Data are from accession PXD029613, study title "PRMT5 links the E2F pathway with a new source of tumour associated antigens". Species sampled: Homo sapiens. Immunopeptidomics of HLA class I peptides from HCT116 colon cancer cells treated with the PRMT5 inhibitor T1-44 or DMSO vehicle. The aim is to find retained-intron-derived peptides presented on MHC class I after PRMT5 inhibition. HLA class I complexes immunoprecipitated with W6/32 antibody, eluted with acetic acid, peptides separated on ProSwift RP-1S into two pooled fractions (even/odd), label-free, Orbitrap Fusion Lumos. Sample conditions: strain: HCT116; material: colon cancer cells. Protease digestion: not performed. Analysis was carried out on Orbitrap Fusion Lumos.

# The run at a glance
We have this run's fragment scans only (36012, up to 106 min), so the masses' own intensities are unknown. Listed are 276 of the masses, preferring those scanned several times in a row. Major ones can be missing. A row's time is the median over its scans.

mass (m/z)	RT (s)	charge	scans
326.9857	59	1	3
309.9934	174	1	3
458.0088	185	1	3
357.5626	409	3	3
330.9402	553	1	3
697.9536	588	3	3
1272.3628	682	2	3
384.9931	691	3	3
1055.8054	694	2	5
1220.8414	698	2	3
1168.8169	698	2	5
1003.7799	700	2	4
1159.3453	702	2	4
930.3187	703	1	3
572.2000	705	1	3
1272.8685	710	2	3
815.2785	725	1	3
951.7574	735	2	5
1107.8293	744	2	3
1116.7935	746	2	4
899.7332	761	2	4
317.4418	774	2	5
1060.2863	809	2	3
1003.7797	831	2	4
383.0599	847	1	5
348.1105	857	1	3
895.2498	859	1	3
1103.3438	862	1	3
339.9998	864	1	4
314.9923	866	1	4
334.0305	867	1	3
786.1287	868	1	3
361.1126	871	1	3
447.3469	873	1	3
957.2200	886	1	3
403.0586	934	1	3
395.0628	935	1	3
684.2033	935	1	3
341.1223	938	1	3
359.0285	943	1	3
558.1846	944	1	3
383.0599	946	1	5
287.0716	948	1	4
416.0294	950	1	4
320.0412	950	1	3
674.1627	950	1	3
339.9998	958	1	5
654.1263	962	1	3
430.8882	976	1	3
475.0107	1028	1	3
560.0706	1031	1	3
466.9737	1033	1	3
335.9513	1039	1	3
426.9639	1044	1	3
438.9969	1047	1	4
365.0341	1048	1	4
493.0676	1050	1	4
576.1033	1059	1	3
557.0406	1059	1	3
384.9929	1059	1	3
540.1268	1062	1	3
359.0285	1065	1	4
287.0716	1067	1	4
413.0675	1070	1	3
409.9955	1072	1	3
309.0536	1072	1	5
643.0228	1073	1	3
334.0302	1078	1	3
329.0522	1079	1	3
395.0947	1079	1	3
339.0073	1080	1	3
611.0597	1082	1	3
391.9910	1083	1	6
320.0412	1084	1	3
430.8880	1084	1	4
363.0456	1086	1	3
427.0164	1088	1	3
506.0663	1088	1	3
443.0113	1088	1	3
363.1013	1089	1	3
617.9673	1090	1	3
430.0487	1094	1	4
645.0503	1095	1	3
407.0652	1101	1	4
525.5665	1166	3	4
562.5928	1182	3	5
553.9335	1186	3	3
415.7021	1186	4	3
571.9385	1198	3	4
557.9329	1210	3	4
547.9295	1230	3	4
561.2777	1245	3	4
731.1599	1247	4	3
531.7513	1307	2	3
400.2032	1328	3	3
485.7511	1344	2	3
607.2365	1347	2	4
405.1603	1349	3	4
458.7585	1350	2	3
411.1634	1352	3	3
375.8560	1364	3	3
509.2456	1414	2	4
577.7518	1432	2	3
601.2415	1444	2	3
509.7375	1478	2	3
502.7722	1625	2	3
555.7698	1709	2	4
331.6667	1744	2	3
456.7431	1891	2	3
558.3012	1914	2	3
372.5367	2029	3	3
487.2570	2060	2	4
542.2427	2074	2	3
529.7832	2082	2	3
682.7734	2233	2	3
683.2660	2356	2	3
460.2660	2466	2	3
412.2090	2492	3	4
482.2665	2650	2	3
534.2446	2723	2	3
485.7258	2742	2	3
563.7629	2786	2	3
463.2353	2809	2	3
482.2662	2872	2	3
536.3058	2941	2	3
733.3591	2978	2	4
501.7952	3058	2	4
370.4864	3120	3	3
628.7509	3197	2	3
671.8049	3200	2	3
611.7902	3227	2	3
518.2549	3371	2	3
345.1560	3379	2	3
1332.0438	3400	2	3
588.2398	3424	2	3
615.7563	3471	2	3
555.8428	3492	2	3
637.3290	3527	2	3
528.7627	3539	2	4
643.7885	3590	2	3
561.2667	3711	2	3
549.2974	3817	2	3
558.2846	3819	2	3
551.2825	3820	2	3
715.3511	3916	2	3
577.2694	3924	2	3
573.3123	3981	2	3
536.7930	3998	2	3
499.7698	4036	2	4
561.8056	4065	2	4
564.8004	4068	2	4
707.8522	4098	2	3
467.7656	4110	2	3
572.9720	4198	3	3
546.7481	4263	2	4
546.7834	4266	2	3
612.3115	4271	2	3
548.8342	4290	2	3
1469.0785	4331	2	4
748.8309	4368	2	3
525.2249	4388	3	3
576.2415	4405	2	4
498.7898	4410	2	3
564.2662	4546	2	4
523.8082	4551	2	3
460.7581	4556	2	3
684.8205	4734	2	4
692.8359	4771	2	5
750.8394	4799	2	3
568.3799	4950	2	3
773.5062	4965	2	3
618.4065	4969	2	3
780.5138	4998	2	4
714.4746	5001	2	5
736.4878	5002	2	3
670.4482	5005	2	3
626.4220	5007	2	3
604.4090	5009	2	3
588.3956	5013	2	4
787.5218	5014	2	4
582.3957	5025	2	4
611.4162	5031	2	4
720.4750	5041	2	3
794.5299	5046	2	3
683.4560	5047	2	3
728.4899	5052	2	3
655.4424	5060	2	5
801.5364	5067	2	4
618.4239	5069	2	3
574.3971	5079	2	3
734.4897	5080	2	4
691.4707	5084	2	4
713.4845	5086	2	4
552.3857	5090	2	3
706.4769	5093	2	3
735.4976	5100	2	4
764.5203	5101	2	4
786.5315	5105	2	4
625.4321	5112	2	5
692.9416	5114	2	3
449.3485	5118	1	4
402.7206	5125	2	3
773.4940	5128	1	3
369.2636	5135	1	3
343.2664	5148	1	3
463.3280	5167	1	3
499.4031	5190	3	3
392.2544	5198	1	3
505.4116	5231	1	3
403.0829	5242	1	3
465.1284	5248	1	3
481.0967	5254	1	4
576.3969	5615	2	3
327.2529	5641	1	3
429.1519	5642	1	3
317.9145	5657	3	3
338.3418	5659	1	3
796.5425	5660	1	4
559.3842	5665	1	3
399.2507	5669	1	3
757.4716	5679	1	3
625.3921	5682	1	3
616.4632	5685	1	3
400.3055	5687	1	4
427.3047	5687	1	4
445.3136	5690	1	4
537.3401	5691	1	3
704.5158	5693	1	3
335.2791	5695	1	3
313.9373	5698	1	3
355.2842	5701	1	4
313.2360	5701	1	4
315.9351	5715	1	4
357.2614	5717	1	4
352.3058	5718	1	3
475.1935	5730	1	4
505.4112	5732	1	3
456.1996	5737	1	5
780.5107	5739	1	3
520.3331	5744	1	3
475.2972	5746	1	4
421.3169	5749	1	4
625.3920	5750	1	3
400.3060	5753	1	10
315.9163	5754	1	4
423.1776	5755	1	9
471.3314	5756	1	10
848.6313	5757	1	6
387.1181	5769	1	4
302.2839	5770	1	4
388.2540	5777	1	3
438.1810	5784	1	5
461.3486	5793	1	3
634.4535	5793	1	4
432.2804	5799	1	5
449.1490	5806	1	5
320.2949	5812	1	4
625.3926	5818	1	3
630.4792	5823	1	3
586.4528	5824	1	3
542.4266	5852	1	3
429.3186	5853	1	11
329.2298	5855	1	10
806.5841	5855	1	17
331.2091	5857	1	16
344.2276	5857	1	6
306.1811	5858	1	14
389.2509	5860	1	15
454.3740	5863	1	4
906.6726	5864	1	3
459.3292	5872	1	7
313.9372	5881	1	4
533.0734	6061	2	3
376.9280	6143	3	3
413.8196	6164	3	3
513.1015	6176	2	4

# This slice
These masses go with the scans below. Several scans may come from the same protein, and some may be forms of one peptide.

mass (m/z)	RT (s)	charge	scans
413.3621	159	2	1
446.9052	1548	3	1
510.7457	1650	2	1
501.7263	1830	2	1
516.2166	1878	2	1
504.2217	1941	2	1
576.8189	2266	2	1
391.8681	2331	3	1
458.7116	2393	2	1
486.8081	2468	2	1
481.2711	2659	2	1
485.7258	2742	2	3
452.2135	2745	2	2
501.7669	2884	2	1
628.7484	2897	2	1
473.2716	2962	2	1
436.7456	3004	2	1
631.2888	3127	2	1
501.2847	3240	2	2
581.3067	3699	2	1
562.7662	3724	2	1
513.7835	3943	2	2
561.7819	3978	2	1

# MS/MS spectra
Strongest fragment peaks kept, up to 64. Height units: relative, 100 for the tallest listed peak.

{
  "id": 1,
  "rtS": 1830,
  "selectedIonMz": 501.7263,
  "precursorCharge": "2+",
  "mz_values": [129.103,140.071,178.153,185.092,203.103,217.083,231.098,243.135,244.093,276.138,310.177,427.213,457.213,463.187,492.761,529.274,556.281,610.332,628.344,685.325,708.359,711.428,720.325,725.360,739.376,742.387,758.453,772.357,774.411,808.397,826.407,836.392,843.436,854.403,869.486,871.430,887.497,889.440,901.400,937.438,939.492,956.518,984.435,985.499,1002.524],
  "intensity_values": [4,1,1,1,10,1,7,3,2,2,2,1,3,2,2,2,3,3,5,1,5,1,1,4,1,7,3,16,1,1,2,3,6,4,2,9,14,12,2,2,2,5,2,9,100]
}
Assignment: TESEVM(ox)KY, probability 0.99
Source protein: C-1-tetrahydrofolate synthase, cytoplasmic (MTHFD1, P11586)
Marked peaks: 310.177 [y2], 457.213 [y3], 556.281 [y4], 685.325 [y5], 772.357 [y6], 901.400 [y7], 231.098 [b2], 708.359 [y6-64], 203.103 [a2]
Likely also present: DERKVNEL, charge 2, m/z 501.76; its peaks: 529.274 [b4], 628.344 [b5], 742.387 [b6], 758.453 [y6], 871.430 [b7], 887.497 [y7]

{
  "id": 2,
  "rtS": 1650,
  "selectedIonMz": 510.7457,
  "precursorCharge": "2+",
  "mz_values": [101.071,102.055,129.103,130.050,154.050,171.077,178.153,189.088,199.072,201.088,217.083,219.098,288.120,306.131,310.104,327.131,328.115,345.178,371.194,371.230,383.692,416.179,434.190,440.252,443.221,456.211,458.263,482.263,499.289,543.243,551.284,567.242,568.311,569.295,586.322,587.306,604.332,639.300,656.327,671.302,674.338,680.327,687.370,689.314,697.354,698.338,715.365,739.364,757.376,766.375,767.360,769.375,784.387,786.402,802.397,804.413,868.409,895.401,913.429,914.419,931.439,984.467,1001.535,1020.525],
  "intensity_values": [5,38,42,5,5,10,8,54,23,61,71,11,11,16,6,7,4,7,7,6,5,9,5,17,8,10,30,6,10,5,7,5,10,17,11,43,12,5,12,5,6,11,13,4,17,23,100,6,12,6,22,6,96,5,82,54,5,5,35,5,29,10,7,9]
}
Assignment: SEKLEQSEA, probability 0.99
Source protein: COP9 signalosome complex subunit 5 (COPS5, Q92905)
Marked peaks: 219.098 [y2], 306.131 [y3], 434.190 [y4], 804.413 [y7], 217.083 [b2], 345.178 [b3], 458.263 [b4], 587.306 [b5], 715.365 [b6], 802.397 [b7], 931.439 [b8], 201.088 [y2-18], 288.120 [y3-18], 416.179 [y4-18], 786.402 [y7-18], 199.072 [b2-18], 440.252 [b4-18], 569.295 [b5-18], 697.354 [b6-18], 698.338 [b6-17], 784.387 [b7-18], 913.429 [b8-18], 914.419 [b8-17], 189.088 [a2], 687.370 [a6], 371.194 [int. LEQ], 371.230 [int. EKL], 499.289 [int. KLEQ], 101.071 [immonium Q], 102.055 [immonium E]

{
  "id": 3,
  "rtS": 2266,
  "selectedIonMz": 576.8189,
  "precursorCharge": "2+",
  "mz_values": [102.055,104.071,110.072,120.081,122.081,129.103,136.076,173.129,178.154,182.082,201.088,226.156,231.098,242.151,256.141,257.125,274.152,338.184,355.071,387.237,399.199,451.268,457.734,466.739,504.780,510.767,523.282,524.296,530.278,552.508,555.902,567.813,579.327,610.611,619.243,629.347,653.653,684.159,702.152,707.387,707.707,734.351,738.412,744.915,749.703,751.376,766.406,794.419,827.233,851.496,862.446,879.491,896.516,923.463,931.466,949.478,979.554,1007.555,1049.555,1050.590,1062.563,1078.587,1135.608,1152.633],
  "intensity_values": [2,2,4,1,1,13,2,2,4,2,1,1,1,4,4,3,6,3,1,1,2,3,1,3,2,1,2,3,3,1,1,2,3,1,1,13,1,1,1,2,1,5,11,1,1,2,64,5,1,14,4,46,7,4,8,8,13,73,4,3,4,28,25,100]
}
Assignment: not identified

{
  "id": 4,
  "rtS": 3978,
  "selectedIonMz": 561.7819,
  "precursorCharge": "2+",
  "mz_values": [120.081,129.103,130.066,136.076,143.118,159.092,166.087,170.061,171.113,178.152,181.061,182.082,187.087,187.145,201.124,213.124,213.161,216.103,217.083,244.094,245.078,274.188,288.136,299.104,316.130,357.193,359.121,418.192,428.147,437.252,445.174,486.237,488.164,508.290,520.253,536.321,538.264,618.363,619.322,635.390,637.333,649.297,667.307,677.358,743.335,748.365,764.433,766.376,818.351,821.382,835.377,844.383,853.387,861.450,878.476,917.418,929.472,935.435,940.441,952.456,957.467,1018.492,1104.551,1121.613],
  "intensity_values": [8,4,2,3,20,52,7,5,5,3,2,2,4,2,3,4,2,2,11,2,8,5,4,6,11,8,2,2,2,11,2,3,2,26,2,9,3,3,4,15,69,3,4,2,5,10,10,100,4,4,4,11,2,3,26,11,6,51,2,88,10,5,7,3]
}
Assignment: GLWEEAYRV, probability 0.99
Source protein: Intraflagellar transport protein 172 homolog (IFT172, Q9UG01)
Marked peaks: 274.188 [y2], 437.252 [y3], 508.290 [y4], 637.333 [y5], 766.376 [y6], 952.456 [y7], 171.113 [b2], 357.193 [b3], 486.237 [b4], 619.322 [y5-18], 748.365 [y6-18], 935.435 [y7-17], 143.118 [a2], 288.136 [int. WE-28], 316.130 [int. WE], 445.174 [int. WEE], 520.253 [int. EAYR], 136.076 [immonium Y], 159.092 [immonium W]

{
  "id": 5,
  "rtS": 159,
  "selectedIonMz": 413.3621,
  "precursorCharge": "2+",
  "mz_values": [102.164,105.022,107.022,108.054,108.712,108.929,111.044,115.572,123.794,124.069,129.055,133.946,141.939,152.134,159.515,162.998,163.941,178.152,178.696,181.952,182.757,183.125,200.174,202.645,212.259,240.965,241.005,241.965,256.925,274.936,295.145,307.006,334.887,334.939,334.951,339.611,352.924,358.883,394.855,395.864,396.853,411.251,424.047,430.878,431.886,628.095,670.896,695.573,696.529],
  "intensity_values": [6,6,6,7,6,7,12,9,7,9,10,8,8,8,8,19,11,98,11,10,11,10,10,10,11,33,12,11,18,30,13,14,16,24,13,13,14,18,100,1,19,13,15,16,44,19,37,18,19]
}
Assignment: none found

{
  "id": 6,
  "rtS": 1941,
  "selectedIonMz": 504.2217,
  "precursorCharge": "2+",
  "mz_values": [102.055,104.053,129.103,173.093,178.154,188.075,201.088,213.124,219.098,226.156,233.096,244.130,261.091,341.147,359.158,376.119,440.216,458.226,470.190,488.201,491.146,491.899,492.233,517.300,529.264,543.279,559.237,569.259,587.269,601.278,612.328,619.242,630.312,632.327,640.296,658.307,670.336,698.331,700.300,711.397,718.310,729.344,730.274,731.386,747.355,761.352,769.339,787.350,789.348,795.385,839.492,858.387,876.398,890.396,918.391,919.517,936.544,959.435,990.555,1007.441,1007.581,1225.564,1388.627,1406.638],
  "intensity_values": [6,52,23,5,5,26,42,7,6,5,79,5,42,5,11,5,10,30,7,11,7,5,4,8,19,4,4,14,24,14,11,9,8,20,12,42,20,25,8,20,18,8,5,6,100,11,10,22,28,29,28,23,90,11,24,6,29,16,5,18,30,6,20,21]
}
Assignment: MEDDKVAEA, probability 0.99
Source protein: Sister chromatid cohesion protein PDS5 homolog A (PDS5A, Q29RF7)
Marked peaks: 219.098 [y2], 517.300 [y5], 632.327 [y6], 747.355 [y7], 876.398 [y8], 261.091 [b2], 376.119 [b3], 491.146 [b4], 619.242 [b5], 718.310 [b6], 789.348 [b7], 918.391 [b8], 201.088 [y2-18], 729.344 [y7-18], 858.387 [y8-18], 700.300 [b6-18], 233.096 [a2], 761.352 [a7], 890.396 [a8], 1007.441 [parent], 244.130 [int. DK], 359.158 [int. DDK], 458.226 [int. DDKV], 488.201 [int. EDDK], 102.055 [immonium E], 104.053 [immonium M]

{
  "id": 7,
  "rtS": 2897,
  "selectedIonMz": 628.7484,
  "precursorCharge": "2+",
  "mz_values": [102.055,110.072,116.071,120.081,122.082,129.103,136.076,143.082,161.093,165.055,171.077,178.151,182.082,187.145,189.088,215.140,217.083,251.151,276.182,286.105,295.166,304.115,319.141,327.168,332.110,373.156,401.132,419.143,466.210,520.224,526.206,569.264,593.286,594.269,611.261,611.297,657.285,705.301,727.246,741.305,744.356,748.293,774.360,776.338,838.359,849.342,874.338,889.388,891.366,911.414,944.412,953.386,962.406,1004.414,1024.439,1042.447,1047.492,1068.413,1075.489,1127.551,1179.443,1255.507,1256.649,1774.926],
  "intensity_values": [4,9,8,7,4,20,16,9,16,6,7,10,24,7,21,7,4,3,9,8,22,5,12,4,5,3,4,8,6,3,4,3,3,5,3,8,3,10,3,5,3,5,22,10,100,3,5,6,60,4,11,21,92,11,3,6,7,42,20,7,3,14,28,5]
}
Assignment: STDDPM(ox)QFHY, probability 0.99
Source protein: AMP deaminase 3 (AMPD3, Q01432)
Marked peaks: 182.082 [y1], 319.141 [y2], 466.210 [y3], 594.269 [y4], 741.305 [y5], 838.359 [y6], 953.386 [y7], 1068.413 [y8], 189.088 [b2], 304.115 [b3], 419.143 [b4], 774.360 [y6-64], 889.388 [y7-64], 1004.414 [y8-64], 171.077 [b2-18], 286.105 [b3-18], 401.132 [b4-18], 161.093 [a2], 332.110 [int. TDD], 373.156 [int. PM(ox)Q], 520.224 [int. PM(ox)QF], 657.285 [int. PM(ox)QFH], 110.072 [immonium H], 120.081 [immonium F], 136.076 [immonium Y]
Likely also present: RMDSTNADALY, charge 2, m/z 628.78; its peaks: 295.166 [y2], 705.301 [b6], 776.338 [b7], 891.366 [b8], 962.406 [b9], 1075.489 [b10]

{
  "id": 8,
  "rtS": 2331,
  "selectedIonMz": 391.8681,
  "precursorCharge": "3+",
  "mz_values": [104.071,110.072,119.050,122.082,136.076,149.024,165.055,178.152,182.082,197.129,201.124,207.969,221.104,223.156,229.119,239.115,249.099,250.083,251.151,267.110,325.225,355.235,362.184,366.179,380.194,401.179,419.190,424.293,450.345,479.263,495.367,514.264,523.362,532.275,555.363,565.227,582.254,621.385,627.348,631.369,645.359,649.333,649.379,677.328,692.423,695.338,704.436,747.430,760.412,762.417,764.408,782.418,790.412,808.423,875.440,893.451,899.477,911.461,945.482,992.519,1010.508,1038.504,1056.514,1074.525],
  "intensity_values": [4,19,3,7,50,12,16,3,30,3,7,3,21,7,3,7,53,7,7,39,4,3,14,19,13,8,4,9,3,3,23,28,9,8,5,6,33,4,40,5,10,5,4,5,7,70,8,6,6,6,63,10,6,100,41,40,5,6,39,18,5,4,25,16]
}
Assignment: VEHIIREDY, probability 0.99
Source protein: IST1 homolog (IST1, P53990)
Marked peaks: 182.082 [y1], 582.254 [y4], 695.338 [y5], 808.423 [y6], 945.482 [y7], 1074.525 [y8], 229.119 [b2], 366.179 [b3], 479.263 [b4], 992.519 [b8], 565.227 [y4-17], 677.328 [y5-18], 790.412 [y6-18], 1056.514 [y8-18], 201.124 [a2], 223.156 [int. HI-28], 239.115 [int. EH-28], 249.099 [int. EH-18], 251.151 [int. HI], 267.110 [int. EH], 362.184 [int. EHI-18], 380.194 [int. EHI], 401.179 [int. RED], 514.264 [int. IRED], 110.072 [immonium H], 136.076 [immonium Y]

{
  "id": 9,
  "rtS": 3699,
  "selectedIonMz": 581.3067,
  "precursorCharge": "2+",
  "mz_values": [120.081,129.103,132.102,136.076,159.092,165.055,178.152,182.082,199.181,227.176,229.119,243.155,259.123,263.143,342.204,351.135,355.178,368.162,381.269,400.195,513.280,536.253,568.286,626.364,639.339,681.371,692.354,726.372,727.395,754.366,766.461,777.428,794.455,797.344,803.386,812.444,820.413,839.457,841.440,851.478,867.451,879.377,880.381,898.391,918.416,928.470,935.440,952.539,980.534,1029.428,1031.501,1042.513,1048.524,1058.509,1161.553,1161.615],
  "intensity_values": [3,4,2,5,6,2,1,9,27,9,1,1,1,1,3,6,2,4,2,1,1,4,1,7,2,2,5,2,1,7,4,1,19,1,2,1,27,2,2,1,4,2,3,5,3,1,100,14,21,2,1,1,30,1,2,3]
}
Assignment: LLDQRPAWY, probability 0.99
Source protein: Low-density lipoprotein receptor class A domain-containing protein 3 (LDLRAD3, Q86YD5)
Marked peaks: 182.082 [y1], 368.162 [y2], 536.253 [y4], 692.354 [y5], 820.413 [y6], 935.440 [y7], 1048.524 [y8], 227.176 [b2], 342.204 [b3], 626.364 [b5], 794.455 [b7], 980.534 [b8], 803.386 [y6-17], 918.416 [y7-17], 1031.501 [y8-17], 777.428 [b7-17], 199.181 [a2], 766.461 [a7], 952.539 [a8], 1161.615 [parent], 229.119 [int. LD], 355.178 [int. PAW], 400.195 [int. DQR], 513.280 [int. LDQR], 136.076 [immonium Y], 159.092 [immonium W]

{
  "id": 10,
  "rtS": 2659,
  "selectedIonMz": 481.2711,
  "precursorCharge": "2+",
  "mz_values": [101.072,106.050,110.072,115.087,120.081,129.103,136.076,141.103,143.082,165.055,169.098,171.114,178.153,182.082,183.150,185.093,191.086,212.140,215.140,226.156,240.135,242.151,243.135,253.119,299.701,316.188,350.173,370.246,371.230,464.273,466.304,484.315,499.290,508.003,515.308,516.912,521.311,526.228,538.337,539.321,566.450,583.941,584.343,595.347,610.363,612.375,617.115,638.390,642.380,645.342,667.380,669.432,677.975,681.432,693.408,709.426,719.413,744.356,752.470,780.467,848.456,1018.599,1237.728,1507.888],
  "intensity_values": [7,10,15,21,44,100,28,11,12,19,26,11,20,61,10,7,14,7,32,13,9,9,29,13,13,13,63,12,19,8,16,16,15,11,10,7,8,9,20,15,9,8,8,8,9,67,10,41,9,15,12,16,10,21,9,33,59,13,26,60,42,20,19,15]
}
Assignment: LEKLQPAY, probability 0.99
Source protein: Eukaryotic translation initiation factor 2D (EIF2D, P41214)
Marked peaks: 182.082 [y1], 253.119 [y2], 350.173 [y3], 719.413 [y6], 848.456 [y7], 243.135 [b2], 371.230 [b3], 484.315 [b4], 612.375 [b5], 709.426 [b6], 780.467 [b7], 466.304 [b4-18], 595.347 [b5-17], 215.140 [a2], 681.432 [a6], 752.470 [a7], 141.103 [int. PA-28], 169.098 [int. PA], 242.151 [int. LQ], 370.246 [int. KLQ], 499.290 [int. EKLQ], 101.072 [immonium Q], 136.076 [immonium Y]

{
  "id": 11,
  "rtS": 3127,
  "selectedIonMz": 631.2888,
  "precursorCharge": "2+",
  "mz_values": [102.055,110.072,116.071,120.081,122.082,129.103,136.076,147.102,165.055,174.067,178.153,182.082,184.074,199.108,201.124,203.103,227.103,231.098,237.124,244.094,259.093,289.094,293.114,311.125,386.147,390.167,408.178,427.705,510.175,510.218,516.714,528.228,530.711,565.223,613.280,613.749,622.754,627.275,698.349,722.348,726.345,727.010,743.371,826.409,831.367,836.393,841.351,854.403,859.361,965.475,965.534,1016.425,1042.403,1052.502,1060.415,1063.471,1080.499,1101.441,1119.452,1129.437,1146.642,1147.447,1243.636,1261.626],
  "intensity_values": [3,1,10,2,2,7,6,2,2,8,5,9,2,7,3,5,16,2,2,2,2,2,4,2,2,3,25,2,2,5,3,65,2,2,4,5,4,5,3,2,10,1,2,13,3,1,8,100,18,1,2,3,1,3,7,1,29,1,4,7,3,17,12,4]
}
Assignment: (pyro)-QTEERVQPEY, probability 0.99
Source protein: RAB6A-GEF complex partner protein 2 (RGP1, Q92546)
Marked peaks: 182.082 [y1], 311.125 [y2], 408.178 [y3], 627.275 [b5], 726.345 [b6], 854.403 [b7], 427.705 [b7^2+], 1080.499 [b9], 293.114 [y2-18], 390.167 [y3-18], 836.393 [b7-18], 1063.471 [b9-17], 698.349 [a6], 826.409 [a7], 1052.502 [a9], 199.108 [int. PE-28], 203.103 [int. TE-28], 227.103 [int. PE], 231.098 [int. TE], 259.093 [int. EE], 102.055 [immonium E], 136.076 [immonium Y]

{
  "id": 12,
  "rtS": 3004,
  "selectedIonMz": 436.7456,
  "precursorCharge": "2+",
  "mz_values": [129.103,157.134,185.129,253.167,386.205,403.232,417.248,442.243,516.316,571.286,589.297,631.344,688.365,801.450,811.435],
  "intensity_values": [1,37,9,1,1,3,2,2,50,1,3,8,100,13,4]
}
Assignment: ALGDIREV, probability 0.99
Source protein: Ankyrin repeat domain-containing protein 40 (ANKRD40, Q6AI12)
Marked peaks: 403.232 [y3], 516.316 [y4], 631.344 [y5], 688.365 [y6], 801.450 [y7], 185.129 [b2], 386.205 [y3-17], 157.134 [a2], 442.243 [int. GDIR]

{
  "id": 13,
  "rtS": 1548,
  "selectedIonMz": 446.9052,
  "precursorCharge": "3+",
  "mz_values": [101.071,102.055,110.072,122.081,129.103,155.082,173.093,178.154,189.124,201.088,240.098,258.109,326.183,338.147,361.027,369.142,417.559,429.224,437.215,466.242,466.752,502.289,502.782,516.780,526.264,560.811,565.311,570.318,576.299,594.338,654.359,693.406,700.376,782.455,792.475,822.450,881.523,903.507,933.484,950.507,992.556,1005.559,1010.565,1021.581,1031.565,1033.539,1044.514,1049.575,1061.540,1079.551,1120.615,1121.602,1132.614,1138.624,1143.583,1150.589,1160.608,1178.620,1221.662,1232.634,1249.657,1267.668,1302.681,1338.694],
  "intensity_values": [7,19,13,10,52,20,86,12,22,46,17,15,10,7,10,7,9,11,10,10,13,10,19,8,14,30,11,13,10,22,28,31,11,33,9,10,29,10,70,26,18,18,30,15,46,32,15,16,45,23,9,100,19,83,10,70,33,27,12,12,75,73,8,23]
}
Assignment: AEQEVKKAEHVA, probability 0.99
Source protein: ATPase MORC2 (MORC2, Q9Y6X9)
Marked peaks: 189.124 [y2], 326.183 [y3], 526.264 [y5], 654.359 [y6], 782.455 [y7], 881.523 [y8], 1010.565 [y9], 1138.624 [y10], 1267.668 [y11], 201.088 [b2], 1150.589 [b10], 1249.657 [b11], 437.215 [y4-18], 992.556 [y9-18], 1120.615 [y10-18], 1121.602 [y10-17], 560.811 [y10-18^2+], 1232.634 [b11-17], 173.093 [a2], 1221.662 [a11], 240.098 [int. EQ-18], 258.109 [int. EQ], 338.147 [int. AEH], 466.242 [int. KAEH], 101.071 [immonium Q], 102.055 [immonium E], 110.072 [immonium H]

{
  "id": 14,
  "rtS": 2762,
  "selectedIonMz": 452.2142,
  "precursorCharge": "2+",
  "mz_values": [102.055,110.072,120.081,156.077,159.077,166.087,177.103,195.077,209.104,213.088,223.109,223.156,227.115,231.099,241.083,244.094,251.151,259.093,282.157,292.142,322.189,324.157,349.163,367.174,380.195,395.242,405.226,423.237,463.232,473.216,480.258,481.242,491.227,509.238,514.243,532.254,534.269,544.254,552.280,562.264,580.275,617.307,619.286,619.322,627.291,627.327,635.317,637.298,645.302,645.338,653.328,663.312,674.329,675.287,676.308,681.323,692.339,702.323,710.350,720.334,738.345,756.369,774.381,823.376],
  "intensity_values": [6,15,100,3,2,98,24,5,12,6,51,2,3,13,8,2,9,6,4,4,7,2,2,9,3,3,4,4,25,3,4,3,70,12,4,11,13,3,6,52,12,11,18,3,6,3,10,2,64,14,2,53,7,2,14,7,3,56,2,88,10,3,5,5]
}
Assignment: EEIHATGF, probability 0.99
Source protein: Puromycin-sensitive aminopeptidase (NPEPPS, P55786) (or a close relative)
Marked peaks: 166.087 [y1], 223.109 [y2], 324.157 [y3], 532.254 [y5], 645.338 [y6], 774.381 [y7], 259.093 [b2], 509.238 [b4], 580.275 [b5], 681.323 [b6], 738.345 [b7], 514.243 [y5-18], 627.327 [y6-18], 756.369 [y7-18], 241.083 [b2-18], 491.227 [b4-18], 562.264 [b5-18], 663.312 [b6-18], 720.334 [b7-18], 102.055 [a1], 231.099 [a2], 481.242 [a4], 552.280 [a5], 653.328 [a6], 710.350 [a7], 159.077 [int. TG], 209.104 [int. HA], 223.156 [int. IH-28], 251.151 [int. IH], 322.189 [int. IHA], 367.174 [int. HATG], 380.195 [int. EIH], 423.237 [int. IHAT], 110.072 [immonium H], 120.081 [immonium F]

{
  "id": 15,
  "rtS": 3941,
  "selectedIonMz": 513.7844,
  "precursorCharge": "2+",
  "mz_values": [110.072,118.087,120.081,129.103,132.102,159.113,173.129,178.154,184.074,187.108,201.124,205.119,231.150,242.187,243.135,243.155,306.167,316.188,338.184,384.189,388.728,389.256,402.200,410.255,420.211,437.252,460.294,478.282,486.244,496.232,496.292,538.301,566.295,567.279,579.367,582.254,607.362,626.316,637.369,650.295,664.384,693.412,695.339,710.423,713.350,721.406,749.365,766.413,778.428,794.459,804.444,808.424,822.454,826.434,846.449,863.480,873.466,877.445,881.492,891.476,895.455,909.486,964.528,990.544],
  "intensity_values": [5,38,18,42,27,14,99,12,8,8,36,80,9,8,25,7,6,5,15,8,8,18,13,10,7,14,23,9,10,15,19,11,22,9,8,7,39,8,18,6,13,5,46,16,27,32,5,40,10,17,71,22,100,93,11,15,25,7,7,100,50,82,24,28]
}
Assignment: KLFAFGGTSV, probability 0.99
Source protein: Ectoderm-neural cortex protein 1 (ENC1, O14682)
Marked peaks: 118.087 [y1], 205.119 [y2], 306.167 [y3], 420.211 [y5], 567.279 [y6], 242.187 [b2], 389.256 [b3], 460.294 [b4], 607.362 [b5], 664.384 [b6], 721.406 [b7], 822.454 [b8], 909.486 [b9], 187.108 [y2-18], 402.200 [y5-18], 804.444 [b8-18], 891.476 [b9-18], 579.367 [a5], 693.412 [a7], 794.459 [a8], 881.492 [a9], 120.081 [immonium F]

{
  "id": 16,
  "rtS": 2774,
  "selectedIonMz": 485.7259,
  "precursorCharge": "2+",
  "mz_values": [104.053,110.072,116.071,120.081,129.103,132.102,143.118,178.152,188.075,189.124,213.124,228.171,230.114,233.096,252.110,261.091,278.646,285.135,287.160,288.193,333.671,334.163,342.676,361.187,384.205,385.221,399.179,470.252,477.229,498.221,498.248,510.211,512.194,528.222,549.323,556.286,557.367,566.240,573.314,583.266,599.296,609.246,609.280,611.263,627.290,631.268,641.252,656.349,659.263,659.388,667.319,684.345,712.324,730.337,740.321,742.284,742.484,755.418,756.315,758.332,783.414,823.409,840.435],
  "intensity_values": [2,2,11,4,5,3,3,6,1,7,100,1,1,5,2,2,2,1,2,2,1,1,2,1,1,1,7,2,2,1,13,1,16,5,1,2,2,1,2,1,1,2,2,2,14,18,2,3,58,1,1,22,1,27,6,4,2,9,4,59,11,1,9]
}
Assignment: MEGGHFVPP, probability 0.95
Source protein: 182 kDa tankyrase-1-binding protein (TNKS1BP1, Q9C0C2)
Marked peaks: 116.071 [y1], 213.124 [y2], 261.091 [b2], 512.194 [b5], 659.263 [b6], 758.332 [b7], 641.252 [b6-18], 740.321 [b7-18], 233.096 [a2], 631.268 [a6], 730.337 [a7], 252.110 [int. GGH], 285.135 [int. HF], 384.205 [int. HFV], 399.179 [int. GGHF], 104.053 [immonium M], 110.072 [immonium H], 120.081 [immonium F]

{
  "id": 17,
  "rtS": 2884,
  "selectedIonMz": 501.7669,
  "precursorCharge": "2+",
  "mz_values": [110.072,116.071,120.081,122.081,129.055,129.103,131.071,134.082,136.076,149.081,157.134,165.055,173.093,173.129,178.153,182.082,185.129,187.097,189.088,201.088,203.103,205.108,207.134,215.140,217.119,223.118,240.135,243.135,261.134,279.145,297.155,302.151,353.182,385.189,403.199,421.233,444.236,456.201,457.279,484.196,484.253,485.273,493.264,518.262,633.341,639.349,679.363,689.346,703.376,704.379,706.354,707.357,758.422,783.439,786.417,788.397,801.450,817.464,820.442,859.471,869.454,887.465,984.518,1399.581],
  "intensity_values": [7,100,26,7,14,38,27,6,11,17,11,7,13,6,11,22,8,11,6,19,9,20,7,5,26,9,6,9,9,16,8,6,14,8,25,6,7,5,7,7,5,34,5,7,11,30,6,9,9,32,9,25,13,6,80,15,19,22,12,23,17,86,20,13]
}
Assignment: KEQVPGFTP, probability 0.98
Source protein: C-1-tetrahydrofolate synthase, cytoplasmic (MTHFD1, P11586)
Marked peaks: 116.071 [y1], 217.119 [y2], 518.262 [y5], 485.273 [b4], 639.349 [b6], 786.417 [b7], 887.465 [b8], 444.236 [b8^2+], 403.199 [y4-18], 240.135 [b2-18], 869.454 [b8-18], 457.279 [a4], 758.422 [a7], 859.471 [a8], 302.151 [int. PGF], 120.081 [immonium F]

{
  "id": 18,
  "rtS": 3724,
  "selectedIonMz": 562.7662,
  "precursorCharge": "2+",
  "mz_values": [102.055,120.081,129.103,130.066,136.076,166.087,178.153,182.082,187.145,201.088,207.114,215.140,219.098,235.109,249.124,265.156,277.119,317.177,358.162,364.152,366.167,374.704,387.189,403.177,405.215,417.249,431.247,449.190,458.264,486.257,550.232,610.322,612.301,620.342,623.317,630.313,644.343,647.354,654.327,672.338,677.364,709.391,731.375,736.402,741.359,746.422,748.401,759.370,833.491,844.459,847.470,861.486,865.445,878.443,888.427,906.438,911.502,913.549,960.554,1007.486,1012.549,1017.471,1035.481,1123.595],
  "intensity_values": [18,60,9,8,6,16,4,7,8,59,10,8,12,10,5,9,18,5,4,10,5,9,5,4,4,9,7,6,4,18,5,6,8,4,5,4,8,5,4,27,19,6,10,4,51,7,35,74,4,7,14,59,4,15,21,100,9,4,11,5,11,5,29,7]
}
Assignment: KEEVWSFEA, probability 0.99
Source protein: Angio-associated migratory cell protein (AAMP, Q13685)
Marked peaks: 219.098 [y2], 366.167 [y3], 387.189 [b3], 486.257 [b4], 672.338 [b5], 759.370 [b6], 906.438 [b7], 1035.481 [b8], 201.088 [y2-18], 654.327 [b5-18], 741.359 [b6-18], 888.427 [b7-18], 1017.471 [b8-18], 458.264 [a4], 644.343 [a5], 731.375 [a6], 878.443 [a7], 1007.486 [a8], 207.114 [int. SF-28], 235.109 [int. SF], 249.124 [int. FE-28], 277.119 [int. FE], 358.162 [int. EEV], 364.152 [int. SFE], 550.232 [int. WSFE], 102.055 [immonium E], 120.081 [immonium F]

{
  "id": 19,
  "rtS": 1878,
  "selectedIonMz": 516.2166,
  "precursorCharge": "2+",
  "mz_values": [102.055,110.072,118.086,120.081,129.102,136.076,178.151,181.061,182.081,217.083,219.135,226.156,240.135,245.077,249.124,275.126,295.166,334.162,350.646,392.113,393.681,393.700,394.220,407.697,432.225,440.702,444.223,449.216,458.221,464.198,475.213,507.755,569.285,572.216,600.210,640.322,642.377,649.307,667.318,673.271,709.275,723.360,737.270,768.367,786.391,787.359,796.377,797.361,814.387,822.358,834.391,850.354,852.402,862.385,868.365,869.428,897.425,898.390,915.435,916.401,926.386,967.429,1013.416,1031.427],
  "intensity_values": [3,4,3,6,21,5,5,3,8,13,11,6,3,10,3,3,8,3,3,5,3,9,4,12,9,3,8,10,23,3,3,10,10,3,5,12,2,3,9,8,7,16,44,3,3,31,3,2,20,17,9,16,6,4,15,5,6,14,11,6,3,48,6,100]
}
Assignment: DEM(ox)AHHLY, probability 0.99
Source protein: Engulfment and cell motility protein 3 (ELMO3, Q96BJ8)
Marked peaks: 182.081 [y1], 295.166 [y2], 432.225 [y3], 569.285 [y4], 640.322 [y5], 787.359 [y6], 916.401 [y7], 245.077 [b2], 392.113 [b3], 600.210 [b5], 737.270 [b6], 850.354 [b7], 723.360 [y6-64], 852.402 [y7-64], 898.390 [y7-18], 673.271 [b6-64], 217.083 [a2], 572.216 [a5], 709.275 [a6], 822.358 [a7], 1031.427 [parent], 102.055 [immonium E], 110.072 [immonium H], 136.076 [immonium Y]

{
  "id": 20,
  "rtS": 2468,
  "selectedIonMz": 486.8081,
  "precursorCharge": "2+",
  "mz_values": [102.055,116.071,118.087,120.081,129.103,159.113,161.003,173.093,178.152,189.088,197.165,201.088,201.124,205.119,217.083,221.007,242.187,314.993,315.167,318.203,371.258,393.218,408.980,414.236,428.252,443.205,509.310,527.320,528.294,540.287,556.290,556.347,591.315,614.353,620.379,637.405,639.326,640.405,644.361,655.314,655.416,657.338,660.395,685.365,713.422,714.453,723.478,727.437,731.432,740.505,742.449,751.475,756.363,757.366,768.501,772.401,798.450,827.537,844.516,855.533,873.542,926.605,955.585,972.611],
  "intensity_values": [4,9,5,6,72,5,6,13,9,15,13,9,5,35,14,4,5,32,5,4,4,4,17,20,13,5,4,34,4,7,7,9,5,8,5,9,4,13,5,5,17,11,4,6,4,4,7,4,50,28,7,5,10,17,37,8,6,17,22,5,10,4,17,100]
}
Assignment: KIADKVLSV, probability 0.99
Source protein: Unconventional myosin-VIIa (MYO7A, Q13402)
Marked peaks: 118.087 [y1], 205.119 [y2], 318.203 [y3], 660.395 [y6], 731.432 [y7], 844.516 [y8], 242.187 [b2], 428.252 [b4], 556.347 [b5], 655.416 [b6], 768.501 [b7], 855.533 [b8], 713.422 [y7-18], 637.405 [b6-18], 751.475 [b7-17], 740.505 [a7], 827.537 [a8], 972.611 [parent], 315.167 [int. ADK], 414.236 [int. ADKV]

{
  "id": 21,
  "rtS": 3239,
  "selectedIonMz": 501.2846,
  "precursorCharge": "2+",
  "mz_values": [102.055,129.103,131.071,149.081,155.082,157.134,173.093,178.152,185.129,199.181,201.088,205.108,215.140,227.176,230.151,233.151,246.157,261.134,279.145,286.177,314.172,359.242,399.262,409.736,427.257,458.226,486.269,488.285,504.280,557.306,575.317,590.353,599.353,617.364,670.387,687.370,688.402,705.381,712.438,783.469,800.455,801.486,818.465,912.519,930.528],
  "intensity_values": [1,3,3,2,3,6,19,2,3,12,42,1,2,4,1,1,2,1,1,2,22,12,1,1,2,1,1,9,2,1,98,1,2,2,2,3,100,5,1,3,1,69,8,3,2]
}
Assignment: AEIISEIRA, probability 0.99
Source protein: 2'-5'-oligoadenylate synthase 3 (OAS3, Q9Y6K5)
Marked peaks: 246.157 [y2], 359.242 [y3], 488.285 [y4], 575.317 [y5], 688.402 [y6], 801.486 [y7], 930.528 [y8], 201.088 [b2], 314.172 [b3], 427.257 [b4], 912.519 [b8], 557.306 [y5-18], 670.387 [y6-18], 783.469 [y7-18], 173.093 [a2], 286.177 [a3], 399.262 [a4], 199.181 [int. II-28], 227.176 [int. II], 486.269 [int. SEIR], 102.055 [immonium E]

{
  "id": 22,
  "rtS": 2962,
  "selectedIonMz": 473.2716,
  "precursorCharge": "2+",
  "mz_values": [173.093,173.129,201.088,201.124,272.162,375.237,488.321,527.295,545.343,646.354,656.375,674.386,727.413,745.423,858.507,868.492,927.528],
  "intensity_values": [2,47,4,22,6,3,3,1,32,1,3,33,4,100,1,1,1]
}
Assignment: SLAEGLRTV, probability 0.99
Source protein: 2'-5'-oligoadenylate synthase 3 (OAS3, Q9Y6K5)
Marked peaks: 375.237 [y3], 488.321 [y4], 545.343 [y5], 674.386 [y6], 745.423 [y7], 858.507 [y8], 201.124 [b2], 272.162 [b3], 727.413 [b7], 656.375 [y6-18], 173.129 [a2], 173.093 [int. AE-28], 201.088 [int. AE]

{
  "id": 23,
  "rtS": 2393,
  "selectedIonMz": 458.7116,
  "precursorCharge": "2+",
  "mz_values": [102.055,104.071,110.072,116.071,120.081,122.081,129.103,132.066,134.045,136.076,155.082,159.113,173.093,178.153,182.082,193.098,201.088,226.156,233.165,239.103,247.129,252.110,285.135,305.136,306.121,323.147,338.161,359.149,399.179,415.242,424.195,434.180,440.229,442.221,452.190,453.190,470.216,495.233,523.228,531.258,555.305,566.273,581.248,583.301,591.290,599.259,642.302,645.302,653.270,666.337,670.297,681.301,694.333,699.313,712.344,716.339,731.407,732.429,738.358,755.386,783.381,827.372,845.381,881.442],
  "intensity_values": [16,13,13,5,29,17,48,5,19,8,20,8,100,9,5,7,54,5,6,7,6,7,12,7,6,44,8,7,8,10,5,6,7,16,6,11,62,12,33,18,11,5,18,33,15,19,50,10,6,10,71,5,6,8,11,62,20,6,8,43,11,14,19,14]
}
Assignment: AEANHFID, probability 0.99
Source protein: UDP-N-acetylglucosamine--peptide N-acetylglucosaminyltransferase 110 kDa subunit (OGT, O15294)
Marked peaks: 134.045 [y1], 247.129 [y2], 531.258 [y4], 645.302 [y5], 716.339 [y6], 845.381 [y7], 201.088 [b2], 523.228 [b5], 670.297 [b6], 783.381 [b7], 699.313 [y6-17], 827.372 [y7-18], 653.270 [b6-17], 173.093 [a2], 495.233 [a5], 642.302 [a6], 755.386 [a7], 252.110 [int. NH], 285.135 [int. HF], 323.147 [int. ANH], 399.179 [int. NHF], 452.190 [int. EANH], 470.216 [int. ANHF], 102.055 [immonium E], 110.072 [immonium H], 120.081 [immonium F]

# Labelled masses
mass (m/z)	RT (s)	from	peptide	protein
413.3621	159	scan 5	unknown	-
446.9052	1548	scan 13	AEQEVKKAEHVA	MORC2
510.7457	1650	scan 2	SEKLEQSEA	COPS5
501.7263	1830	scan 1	TESEVM(ox)KY	MTHFD1
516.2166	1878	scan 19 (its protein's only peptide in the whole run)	DEM(ox)AHHLY	ELMO3 (rests on one peptide)
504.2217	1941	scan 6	MEDDKVAEA	PDS5A
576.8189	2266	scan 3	unknown	-
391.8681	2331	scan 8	VEHIIREDY	IST1
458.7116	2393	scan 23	AEANHFID	OGT
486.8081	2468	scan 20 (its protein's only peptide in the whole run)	KIADKVLSV	MYO7A (rests on one peptide)
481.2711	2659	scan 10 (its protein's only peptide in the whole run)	LEKLQPAY	EIF2D (rests on one peptide)
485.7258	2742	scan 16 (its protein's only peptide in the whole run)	MEGGHFVPP	TNKS1BP1 (rests on one peptide)
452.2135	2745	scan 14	EEIHATGF	NPEPPS (or a close relative)
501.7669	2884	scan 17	KEQVPGFTP	MTHFD1
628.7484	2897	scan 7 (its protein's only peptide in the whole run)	STDDPM(ox)QFHY	AMPD3 (rests on one peptide)
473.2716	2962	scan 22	SLAEGLRTV	OAS3
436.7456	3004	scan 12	ALGDIREV	ANKRD40
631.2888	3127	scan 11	(pyro)-QTEERVQPEY	RGP1
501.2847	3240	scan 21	AEIISEIRA	OAS3
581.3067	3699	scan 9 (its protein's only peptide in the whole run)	LLDQRPAWY	LDLRAD3 (rests on one peptide)
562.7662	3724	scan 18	KEEVWSFEA	AAMP
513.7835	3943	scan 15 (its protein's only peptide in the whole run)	KLFAFGGTSV	ENC1 (rests on one peptide)
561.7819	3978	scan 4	GLWEEAYRV	IFT172

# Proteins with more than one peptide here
- Scans 1 and 17: 2 peptides of C-1-tetrahydrofolate synthase, cytoplasmic (MTHFD1, P11586). These scans cover residues 28-36 and 77-84 of its 935 residues.
- Scans 21 and 22: 2 peptides of 2'-5'-oligoadenylate synthase 3 (OAS3, Q9Y6K5). These scans cover residues 247-255 and 837-845 of its 1087 residues.